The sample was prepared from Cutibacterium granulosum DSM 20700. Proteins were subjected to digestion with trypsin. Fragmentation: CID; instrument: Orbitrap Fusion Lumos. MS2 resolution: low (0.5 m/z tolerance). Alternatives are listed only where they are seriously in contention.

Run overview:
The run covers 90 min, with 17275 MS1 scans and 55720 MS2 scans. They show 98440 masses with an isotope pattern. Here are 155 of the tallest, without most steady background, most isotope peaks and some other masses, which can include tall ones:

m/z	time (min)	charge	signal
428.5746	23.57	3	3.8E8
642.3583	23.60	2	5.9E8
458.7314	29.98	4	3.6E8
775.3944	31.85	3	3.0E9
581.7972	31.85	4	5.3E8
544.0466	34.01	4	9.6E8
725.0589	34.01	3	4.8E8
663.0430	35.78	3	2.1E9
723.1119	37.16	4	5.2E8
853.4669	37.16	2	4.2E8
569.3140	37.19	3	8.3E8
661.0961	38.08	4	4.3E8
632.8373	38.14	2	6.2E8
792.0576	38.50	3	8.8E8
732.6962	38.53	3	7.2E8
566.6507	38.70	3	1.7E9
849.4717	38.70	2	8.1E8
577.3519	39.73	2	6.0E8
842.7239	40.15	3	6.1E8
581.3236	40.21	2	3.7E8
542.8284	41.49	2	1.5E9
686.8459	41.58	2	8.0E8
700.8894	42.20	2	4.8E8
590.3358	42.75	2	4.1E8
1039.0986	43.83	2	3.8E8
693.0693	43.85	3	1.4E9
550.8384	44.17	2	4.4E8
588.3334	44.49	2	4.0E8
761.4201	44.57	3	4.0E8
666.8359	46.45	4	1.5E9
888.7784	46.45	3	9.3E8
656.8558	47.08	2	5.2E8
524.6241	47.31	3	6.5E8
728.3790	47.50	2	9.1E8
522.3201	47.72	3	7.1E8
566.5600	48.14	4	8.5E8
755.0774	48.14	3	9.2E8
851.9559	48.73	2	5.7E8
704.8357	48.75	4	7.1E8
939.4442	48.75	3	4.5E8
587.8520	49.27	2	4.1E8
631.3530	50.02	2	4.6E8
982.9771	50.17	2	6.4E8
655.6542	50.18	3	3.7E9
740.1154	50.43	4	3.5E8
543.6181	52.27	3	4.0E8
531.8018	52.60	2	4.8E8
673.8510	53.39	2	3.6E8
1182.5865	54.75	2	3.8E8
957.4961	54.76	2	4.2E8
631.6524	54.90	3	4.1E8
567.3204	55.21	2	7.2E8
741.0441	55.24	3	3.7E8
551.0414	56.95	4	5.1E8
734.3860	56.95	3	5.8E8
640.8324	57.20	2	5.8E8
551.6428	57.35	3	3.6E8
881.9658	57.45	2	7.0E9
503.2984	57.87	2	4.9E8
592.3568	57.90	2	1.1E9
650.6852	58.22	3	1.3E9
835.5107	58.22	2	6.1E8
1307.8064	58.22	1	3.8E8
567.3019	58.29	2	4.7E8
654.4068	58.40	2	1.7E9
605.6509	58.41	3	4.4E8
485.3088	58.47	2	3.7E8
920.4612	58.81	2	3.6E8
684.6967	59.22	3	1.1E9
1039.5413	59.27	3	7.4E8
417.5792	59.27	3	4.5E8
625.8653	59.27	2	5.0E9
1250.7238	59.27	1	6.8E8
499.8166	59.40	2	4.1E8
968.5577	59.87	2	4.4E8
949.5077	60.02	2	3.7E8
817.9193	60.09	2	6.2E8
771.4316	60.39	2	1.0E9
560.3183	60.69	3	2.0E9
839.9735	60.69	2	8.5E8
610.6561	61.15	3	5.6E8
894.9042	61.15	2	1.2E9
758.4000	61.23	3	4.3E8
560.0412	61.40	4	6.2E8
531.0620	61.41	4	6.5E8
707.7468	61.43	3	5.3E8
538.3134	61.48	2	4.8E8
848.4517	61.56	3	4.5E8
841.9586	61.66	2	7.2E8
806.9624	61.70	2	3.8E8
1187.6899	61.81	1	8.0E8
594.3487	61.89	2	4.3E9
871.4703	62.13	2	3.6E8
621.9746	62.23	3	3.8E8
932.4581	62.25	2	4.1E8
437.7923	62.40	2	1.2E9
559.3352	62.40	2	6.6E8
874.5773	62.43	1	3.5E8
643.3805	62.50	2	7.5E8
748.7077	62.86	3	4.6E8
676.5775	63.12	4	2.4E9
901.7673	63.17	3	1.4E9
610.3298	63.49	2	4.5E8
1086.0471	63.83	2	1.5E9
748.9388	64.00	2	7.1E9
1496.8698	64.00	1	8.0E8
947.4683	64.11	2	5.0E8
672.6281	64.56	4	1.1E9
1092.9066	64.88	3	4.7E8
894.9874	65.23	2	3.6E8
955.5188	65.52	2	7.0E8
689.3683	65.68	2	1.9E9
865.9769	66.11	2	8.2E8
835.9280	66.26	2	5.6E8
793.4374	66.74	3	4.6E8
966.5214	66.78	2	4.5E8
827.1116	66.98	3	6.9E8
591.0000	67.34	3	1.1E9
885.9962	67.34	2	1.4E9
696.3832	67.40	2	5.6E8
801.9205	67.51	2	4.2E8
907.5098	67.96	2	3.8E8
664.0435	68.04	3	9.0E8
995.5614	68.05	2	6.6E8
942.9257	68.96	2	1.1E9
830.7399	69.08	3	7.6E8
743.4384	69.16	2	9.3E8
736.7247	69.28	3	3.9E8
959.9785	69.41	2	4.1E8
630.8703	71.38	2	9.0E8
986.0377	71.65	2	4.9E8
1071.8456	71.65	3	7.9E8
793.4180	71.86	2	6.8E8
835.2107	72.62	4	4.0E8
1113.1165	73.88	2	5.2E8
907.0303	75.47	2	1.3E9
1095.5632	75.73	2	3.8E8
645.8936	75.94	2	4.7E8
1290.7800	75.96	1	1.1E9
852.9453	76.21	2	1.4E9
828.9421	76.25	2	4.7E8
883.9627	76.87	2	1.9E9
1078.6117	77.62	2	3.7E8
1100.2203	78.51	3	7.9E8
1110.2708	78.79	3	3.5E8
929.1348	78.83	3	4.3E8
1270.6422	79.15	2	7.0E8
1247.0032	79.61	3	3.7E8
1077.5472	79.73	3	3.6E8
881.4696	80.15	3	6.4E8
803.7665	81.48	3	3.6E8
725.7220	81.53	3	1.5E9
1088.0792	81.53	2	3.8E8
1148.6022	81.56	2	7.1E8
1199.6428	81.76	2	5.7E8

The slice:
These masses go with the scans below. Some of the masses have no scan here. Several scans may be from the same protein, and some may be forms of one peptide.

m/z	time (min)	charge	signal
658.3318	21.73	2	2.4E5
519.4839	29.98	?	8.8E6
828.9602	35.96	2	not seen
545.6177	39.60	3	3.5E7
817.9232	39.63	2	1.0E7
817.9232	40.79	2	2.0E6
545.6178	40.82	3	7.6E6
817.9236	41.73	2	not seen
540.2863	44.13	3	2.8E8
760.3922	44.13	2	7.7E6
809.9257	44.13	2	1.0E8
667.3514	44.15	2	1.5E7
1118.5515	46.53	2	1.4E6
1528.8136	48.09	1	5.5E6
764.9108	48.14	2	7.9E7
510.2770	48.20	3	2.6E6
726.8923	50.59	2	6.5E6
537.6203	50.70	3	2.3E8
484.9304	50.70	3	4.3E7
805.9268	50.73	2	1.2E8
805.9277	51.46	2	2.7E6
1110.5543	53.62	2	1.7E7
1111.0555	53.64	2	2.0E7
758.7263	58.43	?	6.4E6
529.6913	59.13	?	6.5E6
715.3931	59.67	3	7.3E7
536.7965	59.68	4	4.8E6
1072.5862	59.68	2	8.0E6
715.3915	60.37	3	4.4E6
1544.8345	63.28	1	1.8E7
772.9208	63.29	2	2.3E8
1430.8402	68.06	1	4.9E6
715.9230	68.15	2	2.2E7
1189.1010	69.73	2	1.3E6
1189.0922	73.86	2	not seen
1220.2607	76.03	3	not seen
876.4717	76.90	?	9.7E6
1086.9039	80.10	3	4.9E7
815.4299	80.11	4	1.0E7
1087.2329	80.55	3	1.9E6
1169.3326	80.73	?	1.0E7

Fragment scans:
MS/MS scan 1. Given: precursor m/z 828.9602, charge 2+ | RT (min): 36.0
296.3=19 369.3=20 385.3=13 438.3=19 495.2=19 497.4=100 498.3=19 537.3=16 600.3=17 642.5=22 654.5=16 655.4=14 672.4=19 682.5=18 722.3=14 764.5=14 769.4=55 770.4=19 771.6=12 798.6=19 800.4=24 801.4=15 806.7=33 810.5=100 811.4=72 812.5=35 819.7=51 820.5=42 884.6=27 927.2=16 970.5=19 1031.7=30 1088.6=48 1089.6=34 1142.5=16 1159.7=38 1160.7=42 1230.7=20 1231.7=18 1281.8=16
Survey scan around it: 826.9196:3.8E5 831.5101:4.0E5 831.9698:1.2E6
Likeliest peptide: ITVIAAGFDSGQPPRK
How sure: 0.99
Peak labels:
ion	m/z
b_3-H2O	296.3
y_4	497.4
y_13²⁺	672.4
y_6	682.5
y_14²⁺	722.3
y_7	769.4
y_7 isotope	770.4
prec-H2O²⁺	819.7
y_8	884.6
y_9	1031.7
y_10	1088.6
y_10 isotope	1089.6
y_11	1159.7
b_12	1160.7
y_12	1230.7
y_12 isotope	1231.7

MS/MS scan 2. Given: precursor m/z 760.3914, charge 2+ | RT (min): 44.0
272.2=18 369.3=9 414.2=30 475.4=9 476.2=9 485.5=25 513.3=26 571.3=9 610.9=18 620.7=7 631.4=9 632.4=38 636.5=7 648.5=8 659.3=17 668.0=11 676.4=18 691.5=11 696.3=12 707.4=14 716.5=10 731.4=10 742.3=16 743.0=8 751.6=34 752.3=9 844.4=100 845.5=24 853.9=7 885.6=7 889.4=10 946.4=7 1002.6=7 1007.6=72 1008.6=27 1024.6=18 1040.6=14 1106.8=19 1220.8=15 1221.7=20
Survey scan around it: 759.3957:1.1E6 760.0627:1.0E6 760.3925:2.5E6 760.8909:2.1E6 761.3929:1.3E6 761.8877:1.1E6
Likeliest peptide: WINVYPDRPMTK
How sure: 0.99
Peak labels:
ion	m/z
a_2	272.2
b_3	414.2
a_4	485.5
b_4	513.3
b_9²⁺	571.3
y_10²⁺	610.9
y_5	632.4
a_5	648.5
b_5-NH3	659.3
b_5	676.4
prec-H2O²⁺	751.6
y_7	844.4
y_7 isotope	845.5
y_8	1007.6
y_8 isotope	1008.6
y_9	1106.8
y_10	1220.8

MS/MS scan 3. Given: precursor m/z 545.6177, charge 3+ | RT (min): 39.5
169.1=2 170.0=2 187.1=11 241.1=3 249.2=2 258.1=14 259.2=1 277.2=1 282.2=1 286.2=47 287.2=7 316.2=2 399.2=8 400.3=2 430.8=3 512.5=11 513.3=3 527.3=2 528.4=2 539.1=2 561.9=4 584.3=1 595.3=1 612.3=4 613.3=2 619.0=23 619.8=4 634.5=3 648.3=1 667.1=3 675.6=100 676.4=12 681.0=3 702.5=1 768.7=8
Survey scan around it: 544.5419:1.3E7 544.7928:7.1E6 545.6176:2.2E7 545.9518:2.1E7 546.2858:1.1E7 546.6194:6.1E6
Likeliest peptide: VWINVYPDRPM(+15.99)TK
How sure: 0.99
Peak labels:
ion	m/z
a_2	258.1
b_2	286.2
b_3	399.2
b_3 isotope	400.3
y_7²⁺	430.8
y_8²⁺	512.5
y_9²⁺	561.9
b_5	612.3
y_10²⁺	619.0
y_11²⁺	675.6
y_12²⁺	768.7

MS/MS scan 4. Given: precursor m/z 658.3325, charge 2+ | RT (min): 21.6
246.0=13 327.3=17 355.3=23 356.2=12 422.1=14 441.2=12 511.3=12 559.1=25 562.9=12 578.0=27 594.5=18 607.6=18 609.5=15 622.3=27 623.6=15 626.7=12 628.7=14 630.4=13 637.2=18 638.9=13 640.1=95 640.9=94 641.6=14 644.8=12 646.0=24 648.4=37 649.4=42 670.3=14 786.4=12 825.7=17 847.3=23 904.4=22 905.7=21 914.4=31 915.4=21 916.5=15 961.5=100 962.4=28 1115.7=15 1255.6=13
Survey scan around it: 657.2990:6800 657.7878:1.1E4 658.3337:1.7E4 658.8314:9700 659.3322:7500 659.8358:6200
Likeliest peptide: VVGVGGGGC(+57.02)NAVNR
How sure: 0.90
Peak labels:
ion	m/z
a_4	327.3
b_4	355.3
y_4-H2O or a_6	441.2
prec-H2O²⁺	649.4
y_8	847.3
y_9	904.4
y_10	961.5
y_10 isotope	962.4

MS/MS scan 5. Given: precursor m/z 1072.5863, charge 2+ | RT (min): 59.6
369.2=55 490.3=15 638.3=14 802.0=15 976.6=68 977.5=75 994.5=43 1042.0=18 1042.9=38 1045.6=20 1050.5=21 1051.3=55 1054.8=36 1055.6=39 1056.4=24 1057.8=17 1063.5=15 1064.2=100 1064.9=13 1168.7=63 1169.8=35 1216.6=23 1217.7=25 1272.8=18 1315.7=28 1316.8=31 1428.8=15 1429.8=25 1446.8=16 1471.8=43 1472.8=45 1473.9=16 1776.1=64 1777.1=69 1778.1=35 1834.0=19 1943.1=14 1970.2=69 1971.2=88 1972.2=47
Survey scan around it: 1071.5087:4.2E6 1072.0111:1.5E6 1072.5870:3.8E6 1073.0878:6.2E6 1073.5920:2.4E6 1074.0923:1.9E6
Likeliest peptide: SLGALTIGVVTRPFSFEGHR
How sure: 0.60
Next best: anything else (0.40)
Peak labels:
ion	m/z
y_3	369.2
b_7-H2O	638.3
y_8	976.6
prec-H2O²⁺	1063.5
b_12	1168.7
b_12 isotope	1169.8
y_10-NH3	1216.6
y_11-NH3	1315.7
b_17	1776.1
b_17 isotope	1777.1
b_19	1970.2
b_19 isotope	1971.2

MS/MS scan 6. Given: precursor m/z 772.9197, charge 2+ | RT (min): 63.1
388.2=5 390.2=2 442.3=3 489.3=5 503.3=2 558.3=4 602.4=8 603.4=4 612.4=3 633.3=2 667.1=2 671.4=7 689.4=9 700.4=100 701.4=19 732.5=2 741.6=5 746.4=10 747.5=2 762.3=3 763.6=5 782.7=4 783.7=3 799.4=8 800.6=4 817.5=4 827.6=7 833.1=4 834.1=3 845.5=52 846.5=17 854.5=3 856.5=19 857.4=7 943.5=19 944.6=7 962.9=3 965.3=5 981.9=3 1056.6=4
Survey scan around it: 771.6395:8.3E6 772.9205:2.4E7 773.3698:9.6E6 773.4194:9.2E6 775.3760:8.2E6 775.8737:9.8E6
Likeliest peptide: VLFELSGVPEEVAR
How sure: 0.99
Peak labels:
ion	m/z
b_4	489.3
b_5	602.4
y_5	603.4
b_6-H2O	671.4
b_6	689.4
y_6	700.4
y_6 isotope	701.4
b_7	746.4
b_7 isotope	747.5
y_7	799.4
a_8	817.5
b_8-H2O	827.6
b_8	845.5
b_8 isotope	846.5
y_8	856.5
y_8 isotope	857.4
y_9	943.5
y_9 isotope	944.6
y_10	1056.6

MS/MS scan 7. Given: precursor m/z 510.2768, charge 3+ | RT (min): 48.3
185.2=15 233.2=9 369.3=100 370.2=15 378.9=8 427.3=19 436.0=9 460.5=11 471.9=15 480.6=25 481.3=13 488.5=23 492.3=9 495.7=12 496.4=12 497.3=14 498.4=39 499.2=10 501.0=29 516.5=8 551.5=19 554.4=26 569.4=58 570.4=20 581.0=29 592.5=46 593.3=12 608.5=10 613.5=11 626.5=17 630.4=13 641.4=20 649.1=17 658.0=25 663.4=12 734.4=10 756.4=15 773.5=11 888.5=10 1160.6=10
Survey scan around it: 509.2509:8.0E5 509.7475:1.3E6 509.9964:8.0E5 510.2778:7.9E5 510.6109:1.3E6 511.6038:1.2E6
Compared with scan 1, the neutral mass is about 128.10 Da lighter. Recurring here: scan 1's b_12. Moved by the same mass, divided by the ion's charge: scan 1's y_4 to 369.3 (y_3 here), y_6 to 554.4 (y_5 here), y_7 to 641.4 (y_6 here), y_8 to 756.4 (y_7 here), y_14²⁺ to 658.0 (y_13²⁺ here).
Likeliest peptide: ITVIAAGFDSGQPPR
How sure: 0.99
Peak labels:
ion	m/z
y_3²⁺	185.2
y_3	369.3
y_3 isotope	370.2
y_7²⁺	378.9
b_4	427.3
b_9-H2O²⁺	436.0
y_9-H2O²⁺	471.9
b_10²⁺	488.5
y_4	497.3
b_5	498.4
b_5 isotope	499.2
y_10²⁺	516.5
y_5	554.4
b_6	569.4
b_6 isotope	570.4
b_12²⁺	581.0
y_12²⁺ or b_7-H2O	608.5
b_7	626.5
y_6	641.4
y_13-H2O²⁺	649.1
y_13²⁺	658.0
y_7	756.4
b_8	773.5
b_9	888.5
b_12	1160.6

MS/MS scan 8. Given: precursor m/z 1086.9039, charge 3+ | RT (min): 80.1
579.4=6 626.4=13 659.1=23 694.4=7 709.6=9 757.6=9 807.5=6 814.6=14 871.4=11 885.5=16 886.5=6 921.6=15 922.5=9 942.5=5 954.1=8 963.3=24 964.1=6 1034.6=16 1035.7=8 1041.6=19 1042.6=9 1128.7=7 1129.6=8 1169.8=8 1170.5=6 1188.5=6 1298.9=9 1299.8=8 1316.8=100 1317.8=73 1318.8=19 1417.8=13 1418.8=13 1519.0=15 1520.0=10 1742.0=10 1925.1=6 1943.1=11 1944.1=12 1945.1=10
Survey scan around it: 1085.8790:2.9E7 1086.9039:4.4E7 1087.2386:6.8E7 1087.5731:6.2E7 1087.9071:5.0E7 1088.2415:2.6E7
Likeliest peptide: VADQVLMQGVSGITDLITTPGQINLDFADVK
How sure: 0.99
Peak labels:
ion	m/z
y_5	579.4
b_6	626.4
y_12²⁺	659.1
y_6	694.4
y_13²⁺	709.6
b_7	757.6
y_7	807.5
b_16²⁺	814.6
b_17²⁺	871.4
b_8	885.5
b_8 isotope	886.5
y_8	921.6
y_8 isotope	922.5
b_9	942.5
b_19-H2O²⁺	963.3
y_9	1034.6
y_9 isotope	1035.7
b_10	1041.6
b_10 isotope	1042.6
b_11	1128.7
b_23²⁺	1169.8
b_13 or y_12-H2O	1298.9
y_12	1316.8
y_12 isotope	1317.8
y_13	1417.8
y_13 isotope	1418.8
y_14	1519.0
y_14 isotope	1520.0
b_19-H2O	1925.1
b_19	1943.1
b_19 isotope	1944.1

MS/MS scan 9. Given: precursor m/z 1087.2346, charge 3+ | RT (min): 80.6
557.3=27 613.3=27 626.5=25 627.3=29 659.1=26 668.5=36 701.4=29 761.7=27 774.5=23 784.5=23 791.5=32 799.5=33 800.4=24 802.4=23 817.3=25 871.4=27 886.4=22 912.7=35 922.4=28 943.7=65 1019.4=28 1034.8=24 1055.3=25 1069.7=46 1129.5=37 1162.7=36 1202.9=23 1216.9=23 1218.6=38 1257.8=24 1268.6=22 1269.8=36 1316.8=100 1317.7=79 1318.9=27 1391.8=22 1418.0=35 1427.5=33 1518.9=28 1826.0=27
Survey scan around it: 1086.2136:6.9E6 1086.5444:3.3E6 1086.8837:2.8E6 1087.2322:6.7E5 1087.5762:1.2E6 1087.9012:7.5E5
Likeliest peptide: VADQVLMQ(+0.98)GVSGITDLITTPGQINLDFADVK
How sure: 0.25
Next best: VADQ(+0.98)VLMQGVSGITDLITTPGQINLDFADVK (0.10); anything else (0.65)
Same sequence; the site is what is uncertain.
Peak labels (top candidate):
ion	m/z
b_6	626.5
y_12²⁺	659.1
b_17²⁺	871.4
b_8	886.4
b_18²⁺	922.4
b_9	943.7
y_9	1034.8
b_11	1129.5
y_10	1162.7
b_24-H2O²⁺	1218.6
y_12	1316.8
y_12 isotope	1317.7
y_13	1418.0
y_14	1518.9
b_18-NH3	1826.0

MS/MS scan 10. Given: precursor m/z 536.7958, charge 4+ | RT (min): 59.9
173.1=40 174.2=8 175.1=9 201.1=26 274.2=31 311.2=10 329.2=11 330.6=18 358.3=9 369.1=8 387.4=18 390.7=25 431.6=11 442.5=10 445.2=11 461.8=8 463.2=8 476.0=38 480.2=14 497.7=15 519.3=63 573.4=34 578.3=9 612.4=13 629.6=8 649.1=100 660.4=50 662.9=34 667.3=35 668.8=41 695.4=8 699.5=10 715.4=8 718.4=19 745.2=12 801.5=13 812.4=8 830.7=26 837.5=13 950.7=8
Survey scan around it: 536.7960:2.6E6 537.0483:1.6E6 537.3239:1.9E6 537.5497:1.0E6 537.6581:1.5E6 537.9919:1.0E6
Likeliest peptide: SLGALTIGVVTRPFSFEGHR
How sure: 0.90
Peak labels:
ion	m/z
a_2	173.1
y_1	175.1
b_2	201.1
b_4-H2O	311.2
b_4	329.2
y_3	369.1
y_11³⁺	445.2
y_4-H2O	480.2
y_17³⁺	629.6
y_18³⁺	649.1
y_11²⁺	667.3
b_8-H2O	695.4
y_6-NH3	715.4
y_13²⁺	745.2
y_14²⁺	801.5
b_9	812.4

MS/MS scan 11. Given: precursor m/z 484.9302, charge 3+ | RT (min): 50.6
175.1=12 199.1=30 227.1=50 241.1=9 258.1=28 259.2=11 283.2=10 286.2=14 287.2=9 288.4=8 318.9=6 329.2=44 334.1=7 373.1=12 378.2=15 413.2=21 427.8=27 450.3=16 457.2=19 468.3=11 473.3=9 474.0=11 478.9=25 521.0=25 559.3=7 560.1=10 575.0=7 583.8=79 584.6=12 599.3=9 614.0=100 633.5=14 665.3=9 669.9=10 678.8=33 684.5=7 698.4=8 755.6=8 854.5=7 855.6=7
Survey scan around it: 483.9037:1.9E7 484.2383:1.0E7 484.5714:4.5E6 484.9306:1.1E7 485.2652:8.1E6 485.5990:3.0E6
Likeliest peptide: PEWWVANIKPGR
How sure: 0.99
Peak labels:
ion	m/z
y_1	175.1
a_2	199.1
b_2	227.1
y_3	329.2
y_7²⁺	378.2
b_3	413.2
y_8²⁺	427.8
y_4	457.2
y_9²⁺	521.0
b_4	599.3
y_10²⁺	614.0
y_11²⁺	678.8
y_6	684.5
b_5	698.4
y_8	854.5

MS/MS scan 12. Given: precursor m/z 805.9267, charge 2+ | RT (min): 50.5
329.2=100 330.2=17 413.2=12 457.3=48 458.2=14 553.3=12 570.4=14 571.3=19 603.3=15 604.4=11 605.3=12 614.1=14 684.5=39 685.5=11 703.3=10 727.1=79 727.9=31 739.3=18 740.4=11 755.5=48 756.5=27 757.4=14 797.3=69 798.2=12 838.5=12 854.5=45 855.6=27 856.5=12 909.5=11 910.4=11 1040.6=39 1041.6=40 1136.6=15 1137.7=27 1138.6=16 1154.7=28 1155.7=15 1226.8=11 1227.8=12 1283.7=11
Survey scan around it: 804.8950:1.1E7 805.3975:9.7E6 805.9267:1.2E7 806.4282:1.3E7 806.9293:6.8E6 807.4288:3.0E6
Against scan 11, this peptide measures about 158.07 Da heavier. The two peak together, so the shorter may have broken off the longer in the ion source. Shared peaks include that scan's y_3, y_4, y_6, y_8 and y_10²⁺. Moved by the same mass: that scan's b_3 to 571.3 (b_5 here).
Likeliest peptide: GTPEWWVANIKPGR
How sure: 0.99
Peak labels:
ion	m/z
y_3	329.2
y_4	457.3
y_4 isotope	458.2
b_5-H2O	553.3
y_5	570.4
b_5	571.3
y_10²⁺	614.1
y_6	684.5
y_6 isotope	685.5
y_12²⁺	727.1
b_6-H2O	739.3
y_7	755.5
y_7 isotope	756.5
prec-H2O²⁺	797.3
b_7-H2O	838.5
y_8	854.5
y_8 isotope	855.6
b_8-H2O	909.5
y_9	1040.6
b_9	1041.6
b_10-H2O	1136.6
b_10-NH3	1137.7
b_10-NH3 isotope	1138.6
b_10	1154.7
b_10 isotope	1155.7
y_10	1226.8

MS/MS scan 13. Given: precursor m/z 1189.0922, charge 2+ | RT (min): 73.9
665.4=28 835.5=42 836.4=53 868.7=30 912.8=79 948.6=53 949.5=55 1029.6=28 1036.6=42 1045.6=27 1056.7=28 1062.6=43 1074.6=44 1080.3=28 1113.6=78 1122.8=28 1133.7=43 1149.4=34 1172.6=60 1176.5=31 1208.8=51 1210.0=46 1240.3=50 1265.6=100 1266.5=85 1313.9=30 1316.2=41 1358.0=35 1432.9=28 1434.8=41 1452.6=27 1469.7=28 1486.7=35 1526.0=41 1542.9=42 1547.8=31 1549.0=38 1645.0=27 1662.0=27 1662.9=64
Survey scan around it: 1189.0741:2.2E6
Likeliest peptide: GVEFIAVNTDAQALLNSSDADVK
How sure: 0.60
Next best: anything else (0.40)
Peak labels:
ion	m/z
y_8	835.5
y_9	948.6
b_10-NH3	1029.6
b_15	1542.9
y_15	1547.8
y_16-NH3	1645.0
y_16	1662.0

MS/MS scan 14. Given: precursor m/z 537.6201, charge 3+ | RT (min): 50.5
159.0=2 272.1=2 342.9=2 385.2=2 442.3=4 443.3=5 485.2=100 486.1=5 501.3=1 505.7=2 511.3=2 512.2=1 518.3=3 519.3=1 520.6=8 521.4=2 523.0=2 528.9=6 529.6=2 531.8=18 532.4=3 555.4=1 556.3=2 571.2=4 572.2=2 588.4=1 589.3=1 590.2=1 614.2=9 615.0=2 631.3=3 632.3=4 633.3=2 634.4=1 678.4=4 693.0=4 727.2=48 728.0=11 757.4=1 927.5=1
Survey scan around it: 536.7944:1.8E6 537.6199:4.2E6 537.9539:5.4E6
Same neutral mass as scan 12, in a different charge state and at about the same time. Recurring here: scan 12's b_5, y_10²⁺ and y_12²⁺.
Likeliest peptide: GTPEWWVANIKPGR
How sure: 0.90
Peak labels:
ion	m/z
y_6²⁺	342.9
y_12³⁺	485.2
prec-H2O³⁺	531.8
b_5	571.2
b_5 isotope	572.2
y_10²⁺	614.2
y_11²⁺	678.4
y_12²⁺	727.2

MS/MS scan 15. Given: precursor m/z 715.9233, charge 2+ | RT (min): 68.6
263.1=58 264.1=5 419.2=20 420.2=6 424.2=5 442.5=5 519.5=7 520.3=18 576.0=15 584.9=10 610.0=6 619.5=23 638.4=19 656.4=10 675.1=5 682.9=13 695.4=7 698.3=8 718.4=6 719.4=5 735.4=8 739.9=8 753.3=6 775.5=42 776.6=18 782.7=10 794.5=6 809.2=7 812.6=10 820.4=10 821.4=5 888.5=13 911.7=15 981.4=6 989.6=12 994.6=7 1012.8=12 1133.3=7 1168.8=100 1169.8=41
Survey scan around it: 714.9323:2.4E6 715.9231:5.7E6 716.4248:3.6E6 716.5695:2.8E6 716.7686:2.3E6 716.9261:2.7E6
Likeliest peptide: SLGALTIGVVTRPF
How sure: 0.99
Peak labels:
ion	m/z
y_2	263.1
y_3	419.2
y_3 isotope	420.2
b_5-H2O	424.2
b_5	442.5
y_4	520.3
b_12²⁺	584.9
y_5	619.5
b_7-H2O	638.4
b_7	656.4
b_8-H2O	695.4
y_6	718.4
y_7	775.5
y_7 isotope	776.6
b_9-H2O	794.5
b_9	812.6
y_8	888.5
b_10	911.7
y_9	989.6
b_11-H2O	994.6
b_11	1012.8
b_12	1168.8
b_12 isotope	1169.8

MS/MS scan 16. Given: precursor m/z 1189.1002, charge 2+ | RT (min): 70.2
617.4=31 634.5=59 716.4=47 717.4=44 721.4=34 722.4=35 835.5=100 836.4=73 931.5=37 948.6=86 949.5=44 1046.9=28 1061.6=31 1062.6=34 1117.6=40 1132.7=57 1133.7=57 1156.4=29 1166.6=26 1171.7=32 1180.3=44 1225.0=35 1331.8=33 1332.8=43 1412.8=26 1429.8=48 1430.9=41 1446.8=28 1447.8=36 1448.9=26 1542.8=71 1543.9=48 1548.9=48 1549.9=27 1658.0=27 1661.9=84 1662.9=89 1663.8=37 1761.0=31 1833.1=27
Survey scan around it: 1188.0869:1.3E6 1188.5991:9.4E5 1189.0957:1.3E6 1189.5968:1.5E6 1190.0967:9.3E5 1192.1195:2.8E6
Likeliest peptide: GVEFIAVNTDAQALLNSSDADVK
How sure: 0.99
Peak labels:
ion	m/z
b_6	617.4
y_6	634.5
b_7	716.4
y_7	721.4
y_8	835.5
b_9	931.5
y_9	948.6
y_9 isotope	949.5
y_20²⁺	1046.9
y_10	1061.6
b_11	1117.6
y_11	1132.7
prec-H2O²⁺	1180.3
y_13	1331.8
b_14-NH3	1412.8
b_14	1429.8
b_14 isotope	1430.9
y_14	1446.8
b_15	1542.8
b_15 isotope	1543.9
y_16	1661.9
y_16 isotope	1662.9
y_17	1761.0

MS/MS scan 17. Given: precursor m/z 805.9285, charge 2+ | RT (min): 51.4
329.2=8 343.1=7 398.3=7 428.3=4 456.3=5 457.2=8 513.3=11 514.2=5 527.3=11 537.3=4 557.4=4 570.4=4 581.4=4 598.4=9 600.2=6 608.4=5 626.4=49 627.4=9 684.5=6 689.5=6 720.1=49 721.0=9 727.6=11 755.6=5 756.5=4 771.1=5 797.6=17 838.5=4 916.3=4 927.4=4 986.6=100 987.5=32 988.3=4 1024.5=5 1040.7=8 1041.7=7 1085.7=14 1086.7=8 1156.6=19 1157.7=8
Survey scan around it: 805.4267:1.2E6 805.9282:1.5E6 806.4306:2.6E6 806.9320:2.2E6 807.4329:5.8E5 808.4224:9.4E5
Same precursor as scan 12. The peaks in common include that scan's y_3, y_4, y_5, y_6, y_7 and y_9.
Likeliest peptide: GTPEWWVANIKPGR
How sure: 0.90
Peak labels:
ion	m/z
y_3	329.2
y_4	457.2
y_5	570.4
y_6	684.5
y_7	755.6
b_7-H2O	838.5
b_8	927.4
b_9-NH3	1024.5
y_9	1040.7

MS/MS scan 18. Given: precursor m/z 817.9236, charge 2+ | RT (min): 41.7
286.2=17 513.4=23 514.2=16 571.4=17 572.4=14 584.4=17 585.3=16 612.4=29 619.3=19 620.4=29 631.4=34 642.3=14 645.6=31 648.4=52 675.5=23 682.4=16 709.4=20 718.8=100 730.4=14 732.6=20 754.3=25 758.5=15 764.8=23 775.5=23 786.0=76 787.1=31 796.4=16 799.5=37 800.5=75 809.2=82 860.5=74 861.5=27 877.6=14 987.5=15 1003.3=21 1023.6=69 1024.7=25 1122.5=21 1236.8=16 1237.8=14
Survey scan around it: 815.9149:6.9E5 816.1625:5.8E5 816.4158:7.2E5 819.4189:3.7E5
Same neutral mass as scan 3, at another charge, but 2 min later. The peaks in common include scan 3's b_2, b_5 and y_11²⁺.
Likeliest peptide: VWINVYPDRPM(+15.99)TK
How sure: 0.99
Peak labels:
ion	m/z
b_2	286.2
b_4	513.4
a_5	584.4
b_5	612.4
y_5-NH3	631.4
y_5	648.4
y_11²⁺	675.5
b_6-NH3	758.5
b_6	775.5
prec-H2O²⁺	809.2
y_7	860.5
y_7 isotope	861.5
b_8	987.5
y_8	1023.6
y_8 isotope	1024.7
y_10	1236.8
y_10 isotope	1237.8

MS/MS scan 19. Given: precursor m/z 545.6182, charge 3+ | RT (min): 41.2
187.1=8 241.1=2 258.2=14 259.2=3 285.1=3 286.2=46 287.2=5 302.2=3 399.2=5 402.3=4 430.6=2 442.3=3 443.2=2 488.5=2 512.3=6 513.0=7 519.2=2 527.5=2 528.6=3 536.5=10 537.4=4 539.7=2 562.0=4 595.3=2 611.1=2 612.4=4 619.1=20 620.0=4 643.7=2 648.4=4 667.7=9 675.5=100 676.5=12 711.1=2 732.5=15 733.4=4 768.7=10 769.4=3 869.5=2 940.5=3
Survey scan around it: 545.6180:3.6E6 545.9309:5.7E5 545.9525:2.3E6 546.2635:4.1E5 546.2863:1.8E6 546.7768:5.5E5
The same neutral mass as scan 18, in a different charge state. The peaks in common include scan 18's b_2, b_5, y_5 and y_11²⁺.
Likeliest peptide: VWINVYPDRPM(+15.99)TK
How sure: 0.99
Peak labels:
ion	m/z
a_2	258.2
b_2	286.2
b_3	399.2
y_8²⁺	512.3
y_9²⁺	562.0
b_5-NH3	595.3
b_5	612.4
y_10²⁺	619.1
y_5	648.4
y_11²⁺	675.5
y_12²⁺	768.7

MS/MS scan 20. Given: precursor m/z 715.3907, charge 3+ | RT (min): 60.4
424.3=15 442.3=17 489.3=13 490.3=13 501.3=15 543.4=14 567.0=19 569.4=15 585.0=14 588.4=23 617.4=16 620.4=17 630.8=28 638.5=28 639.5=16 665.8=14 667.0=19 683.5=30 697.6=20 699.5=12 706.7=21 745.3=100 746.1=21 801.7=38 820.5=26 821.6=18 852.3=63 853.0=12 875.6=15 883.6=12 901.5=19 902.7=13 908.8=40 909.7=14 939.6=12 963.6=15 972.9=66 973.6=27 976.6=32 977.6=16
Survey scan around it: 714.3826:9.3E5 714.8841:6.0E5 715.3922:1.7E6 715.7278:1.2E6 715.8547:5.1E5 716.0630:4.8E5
The same neutral mass as scan 10, at another charge. The peaks in common include scan 10's y_11²⁺, y_13²⁺ and y_14²⁺.
Likeliest peptide: SLGALTIGVVTRPFSFEGHR
How sure: 0.99
Peak labels:
ion	m/z
b_5-H2O	424.3
b_5	442.3
b_6	543.4
y_9²⁺	567.0
b_12²⁺	585.0
y_10²⁺	617.4
b_7-H2O	638.5
y_11²⁺	667.0
y_13²⁺	745.3
y_14²⁺	801.7
y_15²⁺	852.3
y_16²⁺	908.8
y_18²⁺	972.9
y_8	976.6
y_8 isotope	977.6

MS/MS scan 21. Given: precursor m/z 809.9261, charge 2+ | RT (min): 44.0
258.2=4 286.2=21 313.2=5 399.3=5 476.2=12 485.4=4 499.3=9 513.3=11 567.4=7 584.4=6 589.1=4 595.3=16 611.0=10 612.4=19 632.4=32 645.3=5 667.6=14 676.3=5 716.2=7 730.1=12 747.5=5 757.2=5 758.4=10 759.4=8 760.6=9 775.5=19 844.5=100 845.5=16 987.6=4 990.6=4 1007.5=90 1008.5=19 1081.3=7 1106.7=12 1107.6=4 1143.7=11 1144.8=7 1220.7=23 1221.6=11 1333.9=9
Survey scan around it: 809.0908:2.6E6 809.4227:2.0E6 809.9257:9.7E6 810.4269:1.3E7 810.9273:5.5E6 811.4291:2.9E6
Compared with scan 3, the neutral mass is about 15.99 Da lighter. Recurring here: scan 3's b_2, b_3 and b_5. Moved by the same mass, divided by the ion's charge: that scan's y_10²⁺ to 611.0, y_11²⁺ to 667.6, y_12²⁺ to 760.6.
Likeliest peptide: VWINVYPDRPMTK
How sure: 0.99
Peak labels:
ion	m/z
a_2	258.2
b_2	286.2
b_3	399.3
y_4	476.2
a_4	485.4
b_4	513.3
a_5	584.4
b_5-NH3	595.3
y_10²⁺	611.0
b_5	612.4
y_5	632.4
y_11²⁺	667.6
b_6-NH3	758.4
y_12²⁺	760.6
b_6	775.5
y_7	844.5
y_7 isotope	845.5
b_8	987.6
y_8-NH3	990.6
y_8	1007.5
y_8 isotope	1008.5
y_9	1106.7
y_9 isotope	1107.6
b_9	1143.7
b_9 isotope	1144.8
y_10	1220.7
y_10 isotope	1221.6
y_11	1333.9

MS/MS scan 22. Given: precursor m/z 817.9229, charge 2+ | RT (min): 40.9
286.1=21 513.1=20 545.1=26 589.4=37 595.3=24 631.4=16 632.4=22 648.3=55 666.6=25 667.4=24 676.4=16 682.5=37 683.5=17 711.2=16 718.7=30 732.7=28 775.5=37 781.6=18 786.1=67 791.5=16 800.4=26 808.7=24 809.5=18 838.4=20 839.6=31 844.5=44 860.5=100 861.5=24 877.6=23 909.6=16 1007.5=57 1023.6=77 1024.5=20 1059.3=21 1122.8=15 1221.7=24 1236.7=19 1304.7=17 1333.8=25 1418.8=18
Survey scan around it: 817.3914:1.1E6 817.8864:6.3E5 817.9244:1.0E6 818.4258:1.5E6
Same precursor as scan 18. Shared peaks include that scan's b_2, b_6, y_5, y_7, y_8 and y_10.
Likeliest peptide: VWINVYPDRPM(+15.99)TK
How sure: 0.99
Peak labels:
ion	m/z
b_2	286.1
b_5-NH3	595.3
y_5-NH3	631.4
y_5	648.3
y_11-H2O²⁺	666.6
b_6	775.5
y_7	860.5
y_7 isotope	861.5
y_8	1023.6
y_8 isotope	1024.5
y_9	1122.8
y_10	1236.7

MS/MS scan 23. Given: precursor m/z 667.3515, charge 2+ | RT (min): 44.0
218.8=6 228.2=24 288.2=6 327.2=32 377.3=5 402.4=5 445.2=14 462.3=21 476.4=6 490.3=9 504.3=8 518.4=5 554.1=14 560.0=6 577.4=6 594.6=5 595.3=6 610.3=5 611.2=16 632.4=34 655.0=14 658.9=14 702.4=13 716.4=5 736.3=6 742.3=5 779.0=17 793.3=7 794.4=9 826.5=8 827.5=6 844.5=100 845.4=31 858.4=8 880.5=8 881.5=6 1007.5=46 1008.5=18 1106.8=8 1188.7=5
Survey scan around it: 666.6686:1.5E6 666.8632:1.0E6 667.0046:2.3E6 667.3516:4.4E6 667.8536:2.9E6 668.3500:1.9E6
Against scan 2, the neutral mass is about 186.08 Da lighter. The two peak together, so the shorter may have broken off the longer in the ion source. Recurring here: scan 2's y_5, y_7, y_8, y_9 and y_10²⁺. Moved by the same mass: that scan's b_3 to 228.2 (b_2 here), b_4 to 327.2 (b_3 here), b_5 to 490.3 (b_4 here).
Likeliest peptide: INVYPDRPMTK
How sure: 0.99
Peak labels:
ion	m/z
b_2	228.2
b_3	327.2
a_4	462.3
y_4	476.4
b_4	490.3
y_8²⁺	504.3
y_9²⁺	554.1
y_10²⁺	611.2
y_5	632.4
b_6	702.4
y_7-H2O	826.5
y_7	844.5
y_7 isotope	845.4
b_7	858.4
y_8	1007.5
y_8 isotope	1008.5
y_9	1106.8

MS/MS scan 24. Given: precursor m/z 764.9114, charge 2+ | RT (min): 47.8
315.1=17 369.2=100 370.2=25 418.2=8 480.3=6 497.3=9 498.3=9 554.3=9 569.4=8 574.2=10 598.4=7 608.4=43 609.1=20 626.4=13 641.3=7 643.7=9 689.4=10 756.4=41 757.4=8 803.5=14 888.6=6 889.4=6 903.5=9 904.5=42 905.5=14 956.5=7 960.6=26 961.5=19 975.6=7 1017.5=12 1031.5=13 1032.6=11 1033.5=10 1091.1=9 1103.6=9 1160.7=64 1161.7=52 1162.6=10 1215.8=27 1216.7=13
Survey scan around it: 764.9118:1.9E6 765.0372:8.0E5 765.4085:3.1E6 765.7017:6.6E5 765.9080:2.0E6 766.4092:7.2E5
The same neutral mass as scan 7, at another charge and at about the same time. The peaks in common include scan 7's b_7, b_9, b_12, y_3, y_4, y_5, y_6 and y_7.
Likeliest peptide: ITVIAAGFDSGQPPR
How sure: 0.99
Peak labels:
ion	m/z
y_3	369.2
y_3 isotope	370.2
y_4	497.3
y_5	554.3
b_6	569.4
a_7	598.4
y_12²⁺ or b_7-H2O	608.4
b_7	626.4
y_6	641.3
y_7	756.4
y_7 isotope	757.4
b_9	888.6
y_8	903.5
y_9	960.6
y_9 isotope	961.5
b_10	975.6
y_10	1031.5
b_12	1160.7
b_12 isotope	1161.7
y_12	1215.8
y_12 isotope	1216.7

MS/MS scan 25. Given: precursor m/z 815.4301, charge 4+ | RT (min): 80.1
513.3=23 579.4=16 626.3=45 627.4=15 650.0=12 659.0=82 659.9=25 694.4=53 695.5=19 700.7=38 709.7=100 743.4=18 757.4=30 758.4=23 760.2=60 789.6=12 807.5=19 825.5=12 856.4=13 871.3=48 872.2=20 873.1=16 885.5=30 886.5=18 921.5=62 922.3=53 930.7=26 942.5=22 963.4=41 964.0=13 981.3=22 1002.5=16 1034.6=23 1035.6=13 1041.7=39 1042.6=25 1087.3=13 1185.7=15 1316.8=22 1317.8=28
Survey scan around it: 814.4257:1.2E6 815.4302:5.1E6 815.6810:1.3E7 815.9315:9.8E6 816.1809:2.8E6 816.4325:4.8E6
The same neutral mass as scan 8, at another charge and at about the same time. Recurring here: that scan's y_5, y_6, y_7, y_8, y_9, y_12, y_12²⁺ and y_13²⁺.
Likeliest peptide: VADQVLMQGVSGITDLITTPGQINLDFADVK
How sure: 0.99
Peak labels:
ion	m/z
b_5	513.3
y_5	579.4
b_6	626.3
b_6 isotope	627.4
y_12²⁺	659.0
y_6	694.4
y_6 isotope	695.5
y_13²⁺	709.7
b_7	757.4
y_14²⁺	760.2
y_7	807.5
b_17²⁺	871.3
b_8	885.5
b_8 isotope	886.5
y_8	921.5
y_17²⁺	930.7
b_9	942.5
y_18²⁺	981.3
y_9	1034.6
y_9 isotope	1035.6
b_10	1041.7
b_10 isotope	1042.6
b_12	1185.7
y_12	1316.8

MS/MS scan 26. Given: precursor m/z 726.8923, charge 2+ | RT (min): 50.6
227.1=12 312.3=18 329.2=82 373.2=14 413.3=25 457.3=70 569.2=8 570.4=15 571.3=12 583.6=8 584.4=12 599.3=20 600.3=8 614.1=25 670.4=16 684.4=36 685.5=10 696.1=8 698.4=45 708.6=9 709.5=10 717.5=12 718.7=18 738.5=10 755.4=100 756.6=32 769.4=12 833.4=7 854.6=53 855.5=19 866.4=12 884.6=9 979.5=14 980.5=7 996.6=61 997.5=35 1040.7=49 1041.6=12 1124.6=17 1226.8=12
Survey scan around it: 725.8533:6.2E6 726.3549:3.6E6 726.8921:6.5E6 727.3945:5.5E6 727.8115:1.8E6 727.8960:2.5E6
The same neutral mass as scan 11, in a different charge state and at about the same time. Recurring here: scan 11's b_3, b_4, b_5, y_3, y_4, y_6, y_8 and y_10²⁺.
Likeliest peptide: PEWWVANIKPGR
How sure: 0.99
Peak labels:
ion	m/z
b_2	227.1
y_3-NH3	312.3
y_3	329.2
b_3	413.3
y_4	457.3
y_5	570.4
b_4	599.3
b_4 isotope	600.3
y_10²⁺	614.1
a_5	670.4
y_6	684.4
y_6 isotope	685.5
b_5	698.4
y_7	755.4
y_7 isotope	756.6
b_6	769.4
y_8	854.6
y_8 isotope	855.5
b_7-NH3	866.4
b_8-NH3	979.5
b_8-NH3 isotope	980.5
b_8	996.6
b_8 isotope	997.5
y_9	1040.7
y_9 isotope	1041.6
b_9	1124.6
y_10	1226.8

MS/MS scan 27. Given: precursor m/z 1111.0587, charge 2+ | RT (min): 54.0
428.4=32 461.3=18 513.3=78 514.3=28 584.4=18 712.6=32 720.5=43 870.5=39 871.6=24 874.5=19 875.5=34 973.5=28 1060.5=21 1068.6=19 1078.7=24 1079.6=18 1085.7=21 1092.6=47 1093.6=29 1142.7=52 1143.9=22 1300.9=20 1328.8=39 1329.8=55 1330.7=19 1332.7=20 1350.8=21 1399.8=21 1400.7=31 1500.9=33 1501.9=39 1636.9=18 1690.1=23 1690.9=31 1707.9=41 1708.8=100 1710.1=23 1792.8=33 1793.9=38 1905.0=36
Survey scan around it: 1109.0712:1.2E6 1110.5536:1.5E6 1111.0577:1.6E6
Likeliest peptide: GADMVFVTAGEGGGTGTGAAPVVAK with an M+1 precursor
How sure: 0.90
Peak labels:
ion	m/z
y_5	513.3
y_5 isotope	514.3
y_6	584.4
y_8	712.6
b_7	720.5
y_10	870.5
y_10 isotope	871.6
b_9-H2O	874.5
b_11-H2O	1060.5
y_13-NH3	1068.6
b_11	1078.7
b_11 isotope	1079.6
y_13	1085.7
y_14	1142.7
y_16	1328.8
b_15-H2O	1332.7
b_15	1350.8
y_17	1399.8
y_18	1500.9
y_18 isotope	1501.9
b_19	1636.9
b_20	1707.9

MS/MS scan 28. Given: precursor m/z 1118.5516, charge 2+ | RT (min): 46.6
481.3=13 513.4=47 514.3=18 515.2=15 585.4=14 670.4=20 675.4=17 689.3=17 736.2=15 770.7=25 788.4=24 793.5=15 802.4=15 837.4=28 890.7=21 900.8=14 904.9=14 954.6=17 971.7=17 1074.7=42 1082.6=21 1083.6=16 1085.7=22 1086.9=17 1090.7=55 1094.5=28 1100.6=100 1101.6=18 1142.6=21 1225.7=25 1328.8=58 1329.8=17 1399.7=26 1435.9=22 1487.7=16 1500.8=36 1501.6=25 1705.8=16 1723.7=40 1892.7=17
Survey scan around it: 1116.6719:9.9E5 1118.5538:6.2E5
Likeliest peptide: GADM(+15.99)VFVTAGEGGGTGTGAAPVVAK
How sure: 0.90
Peak labels:
ion	m/z
y_5	513.4
y_5 isotope	514.3
b_7	736.2
b_8	837.4
y_11-NH3	954.6
y_11	971.7
y_13	1085.7
y_13 isotope	1086.9
b_11	1094.5
y_14	1142.6
y_16	1328.8
y_16 isotope	1329.8
y_17	1399.7
y_18	1500.8
b_20-H2O	1705.8
b_20	1723.7

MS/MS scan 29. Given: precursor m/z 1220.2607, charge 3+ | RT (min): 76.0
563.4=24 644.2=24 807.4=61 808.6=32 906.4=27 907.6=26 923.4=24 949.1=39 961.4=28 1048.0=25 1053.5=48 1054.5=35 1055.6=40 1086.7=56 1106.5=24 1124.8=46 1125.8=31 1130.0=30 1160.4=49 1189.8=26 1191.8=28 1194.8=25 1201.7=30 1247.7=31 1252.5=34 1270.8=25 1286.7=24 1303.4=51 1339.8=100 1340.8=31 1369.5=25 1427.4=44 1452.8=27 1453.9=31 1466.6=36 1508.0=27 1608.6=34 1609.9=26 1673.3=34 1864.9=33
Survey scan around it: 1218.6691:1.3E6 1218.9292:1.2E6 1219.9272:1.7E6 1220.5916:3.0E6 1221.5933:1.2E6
Likeliest peptide: unidentified

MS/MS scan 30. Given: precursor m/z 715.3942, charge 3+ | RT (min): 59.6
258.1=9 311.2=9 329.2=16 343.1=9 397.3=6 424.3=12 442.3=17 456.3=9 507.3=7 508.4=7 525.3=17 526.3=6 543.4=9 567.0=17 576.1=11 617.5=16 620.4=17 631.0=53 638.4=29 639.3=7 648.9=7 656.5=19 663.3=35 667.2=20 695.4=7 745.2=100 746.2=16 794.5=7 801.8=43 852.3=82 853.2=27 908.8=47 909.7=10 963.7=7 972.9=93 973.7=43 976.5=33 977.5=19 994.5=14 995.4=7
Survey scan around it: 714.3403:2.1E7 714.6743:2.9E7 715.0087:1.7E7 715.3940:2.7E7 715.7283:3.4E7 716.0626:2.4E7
Same neutral mass as scan 10, at another charge and at about the same time. Recurring here: that scan's b_4, y_11²⁺, y_13²⁺, y_14²⁺ and y_18³⁺.
Likeliest peptide: SLGALTIGVVTRPFSFEGHR
How sure: 0.99
Peak labels:
ion	m/z
b_3	258.1
b_4-H2O	311.2
b_4	329.2
b_5-H2O	424.3
b_5	442.3
b_10²⁺	456.3
b_6-H2O	525.3
b_6-H2O isotope	526.3
b_6	543.4
y_9²⁺	567.0
b_12-H2O²⁺	576.1
y_10²⁺	617.5
b_7-H2O	638.4
b_7-H2O isotope	639.3
y_18³⁺	648.9
b_7	656.5
y_11²⁺	667.2
b_8-H2O	695.4
y_13²⁺	745.2
b_9-H2O	794.5
y_14²⁺	801.8
y_15²⁺	852.3
y_16²⁺	908.8
y_18-H2O²⁺	963.7
y_18²⁺	972.9
y_8	976.5
y_8 isotope	977.5

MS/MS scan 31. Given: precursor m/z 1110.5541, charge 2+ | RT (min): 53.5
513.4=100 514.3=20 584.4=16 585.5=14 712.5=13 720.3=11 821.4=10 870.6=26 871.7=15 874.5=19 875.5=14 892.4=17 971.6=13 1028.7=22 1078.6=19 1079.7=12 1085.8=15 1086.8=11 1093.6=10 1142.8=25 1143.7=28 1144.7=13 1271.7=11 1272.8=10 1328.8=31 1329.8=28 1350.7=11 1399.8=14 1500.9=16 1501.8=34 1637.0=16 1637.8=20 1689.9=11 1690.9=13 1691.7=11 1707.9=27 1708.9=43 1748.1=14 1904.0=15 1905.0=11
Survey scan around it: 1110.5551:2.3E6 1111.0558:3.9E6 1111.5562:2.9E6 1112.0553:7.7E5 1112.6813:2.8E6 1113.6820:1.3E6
Compared with scan 28, the neutral mass is about 15.99 Da lighter. The peaks in common include that scan's y_5, y_11, y_13, y_14, y_16, y_17 and y_18. Moved by the same mass: scan 28's b_7 to 720.3, b_8 to 821.4, b_11 to 1078.6, b_20 to 1707.9.
Likeliest peptide: GADMVFVTAGEGGGTGTGAAPVVAK
How sure: 0.99
Peak labels:
ion	m/z
y_5	513.4
y_5 isotope	514.3
y_6	584.4
y_8	712.5
b_7	720.3
b_8	821.4
y_10	870.6
y_10 isotope	871.7
b_9-H2O	874.5
b_9-H2O isotope	875.5
b_9	892.4
y_11	971.6
y_12	1028.7
b_11	1078.6
b_11 isotope	1079.7
y_13	1085.8
y_13 isotope	1086.8
y_14	1142.8
y_15	1271.7
y_15 isotope	1272.8
y_16	1328.8
y_16 isotope	1329.8
b_15	1350.7
y_17	1399.8
y_18	1500.9
b_20-H2O	1689.9
b_20	1707.9
b_22	1904.0
b_22 isotope	1905.0

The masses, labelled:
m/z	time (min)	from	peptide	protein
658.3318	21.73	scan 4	VVGVGGGGC(+57.02)NAVNR	ftsZ
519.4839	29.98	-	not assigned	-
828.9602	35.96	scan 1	ITVIAAGFDSGQPPRK	ftsZ
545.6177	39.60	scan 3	VWINVYPDRPM(+15.99)TK	rplP
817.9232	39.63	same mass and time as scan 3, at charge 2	VWINVYPDRPM(+15.99)TK	rplP
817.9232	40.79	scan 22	VWINVYPDRPM(+15.99)TK	rplP
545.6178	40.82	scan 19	VWINVYPDRPM(+15.99)TK	rplP
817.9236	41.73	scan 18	VWINVYPDRPM(+15.99)TK	rplP
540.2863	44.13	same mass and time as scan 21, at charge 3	VWINVYPDRPMTK	rplP
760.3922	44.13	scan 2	WINVYPDRPMTK	rplP
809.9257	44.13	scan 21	VWINVYPDRPMTK	rplP
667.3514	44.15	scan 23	INVYPDRPMTK	rplP
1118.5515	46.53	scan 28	GADM(+15.99)VFVTAGEGGGTGTGAAPVVAK	ftsZ
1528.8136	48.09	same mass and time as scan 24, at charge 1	ITVIAAGFDSGQPPR	ftsZ
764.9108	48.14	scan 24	ITVIAAGFDSGQPPR	ftsZ
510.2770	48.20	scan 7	ITVIAAGFDSGQPPR	ftsZ
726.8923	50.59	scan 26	PEWWVANIKPGR	rplP
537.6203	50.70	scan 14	GTPEWWVANIKPGR	rplP
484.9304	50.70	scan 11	PEWWVANIKPGR	rplP
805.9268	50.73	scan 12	GTPEWWVANIKPGR	rplP
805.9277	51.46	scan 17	GTPEWWVANIKPGR	rplP
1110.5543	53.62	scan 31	GADMVFVTAGEGGGTGTGAAPVVAK	ftsZ
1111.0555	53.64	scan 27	GADMVFVTAGEGGGTGTGAAPVVAK with an M+1 precursor	ftsZ
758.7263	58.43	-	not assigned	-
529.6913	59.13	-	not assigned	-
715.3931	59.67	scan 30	SLGALTIGVVTRPFSFEGHR	ftsZ
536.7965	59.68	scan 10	SLGALTIGVVTRPFSFEGHR	ftsZ
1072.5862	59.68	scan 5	SLGALTIGVVTRPFSFEGHR (uncertain)	ftsZ, if the peptide is right
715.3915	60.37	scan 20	SLGALTIGVVTRPFSFEGHR	ftsZ
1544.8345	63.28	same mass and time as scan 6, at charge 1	VLFELSGVPEEVAR	rplP
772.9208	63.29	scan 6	VLFELSGVPEEVAR	rplP
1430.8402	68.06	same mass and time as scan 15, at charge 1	SLGALTIGVVTRPF	ftsZ
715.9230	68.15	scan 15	SLGALTIGVVTRPF	ftsZ
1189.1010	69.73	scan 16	GVEFIAVNTDAQALLNSSDADVK	ftsZ
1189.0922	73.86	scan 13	GVEFIAVNTDAQALLNSSDADVK (uncertain)	ftsZ, if the peptide is right
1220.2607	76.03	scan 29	not assigned	-
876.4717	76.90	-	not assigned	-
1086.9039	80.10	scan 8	VADQVLMQGVSGITDLITTPGQINLDFADVK	ftsZ
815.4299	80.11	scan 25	VADQVLMQGVSGITDLITTPGQINLDFADVK	ftsZ
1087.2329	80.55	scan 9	VADQVLMQ(+0.98)GVSGITDLITTPGQINLDFADVK (only a guess)	ftsZ, if the peptide is right
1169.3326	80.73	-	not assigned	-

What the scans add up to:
- Scans 1, 4, 7, 8, 10, 15, 16, 20, 24, 25, 27, 28, 30 and 31: 8 peptides of Cell division protein FtsZ (ftsZ, A0A9X5R4T2). These scans cover residues 15-28, 36-58, 95-119, 123-142, 185-215 and 308-323 of its 394 residues. Scans 5, 9 and 13 may belong here too.
- Scans 2, 3, 6, 11, 12, 14, 17, 18, 19, 21, 22, 23 and 26: 6 peptides of Large ribosomal subunit protein uL16 (rplP, U1ETN3). These scans cover residues 64-76 and 88-115 of its 139 residues.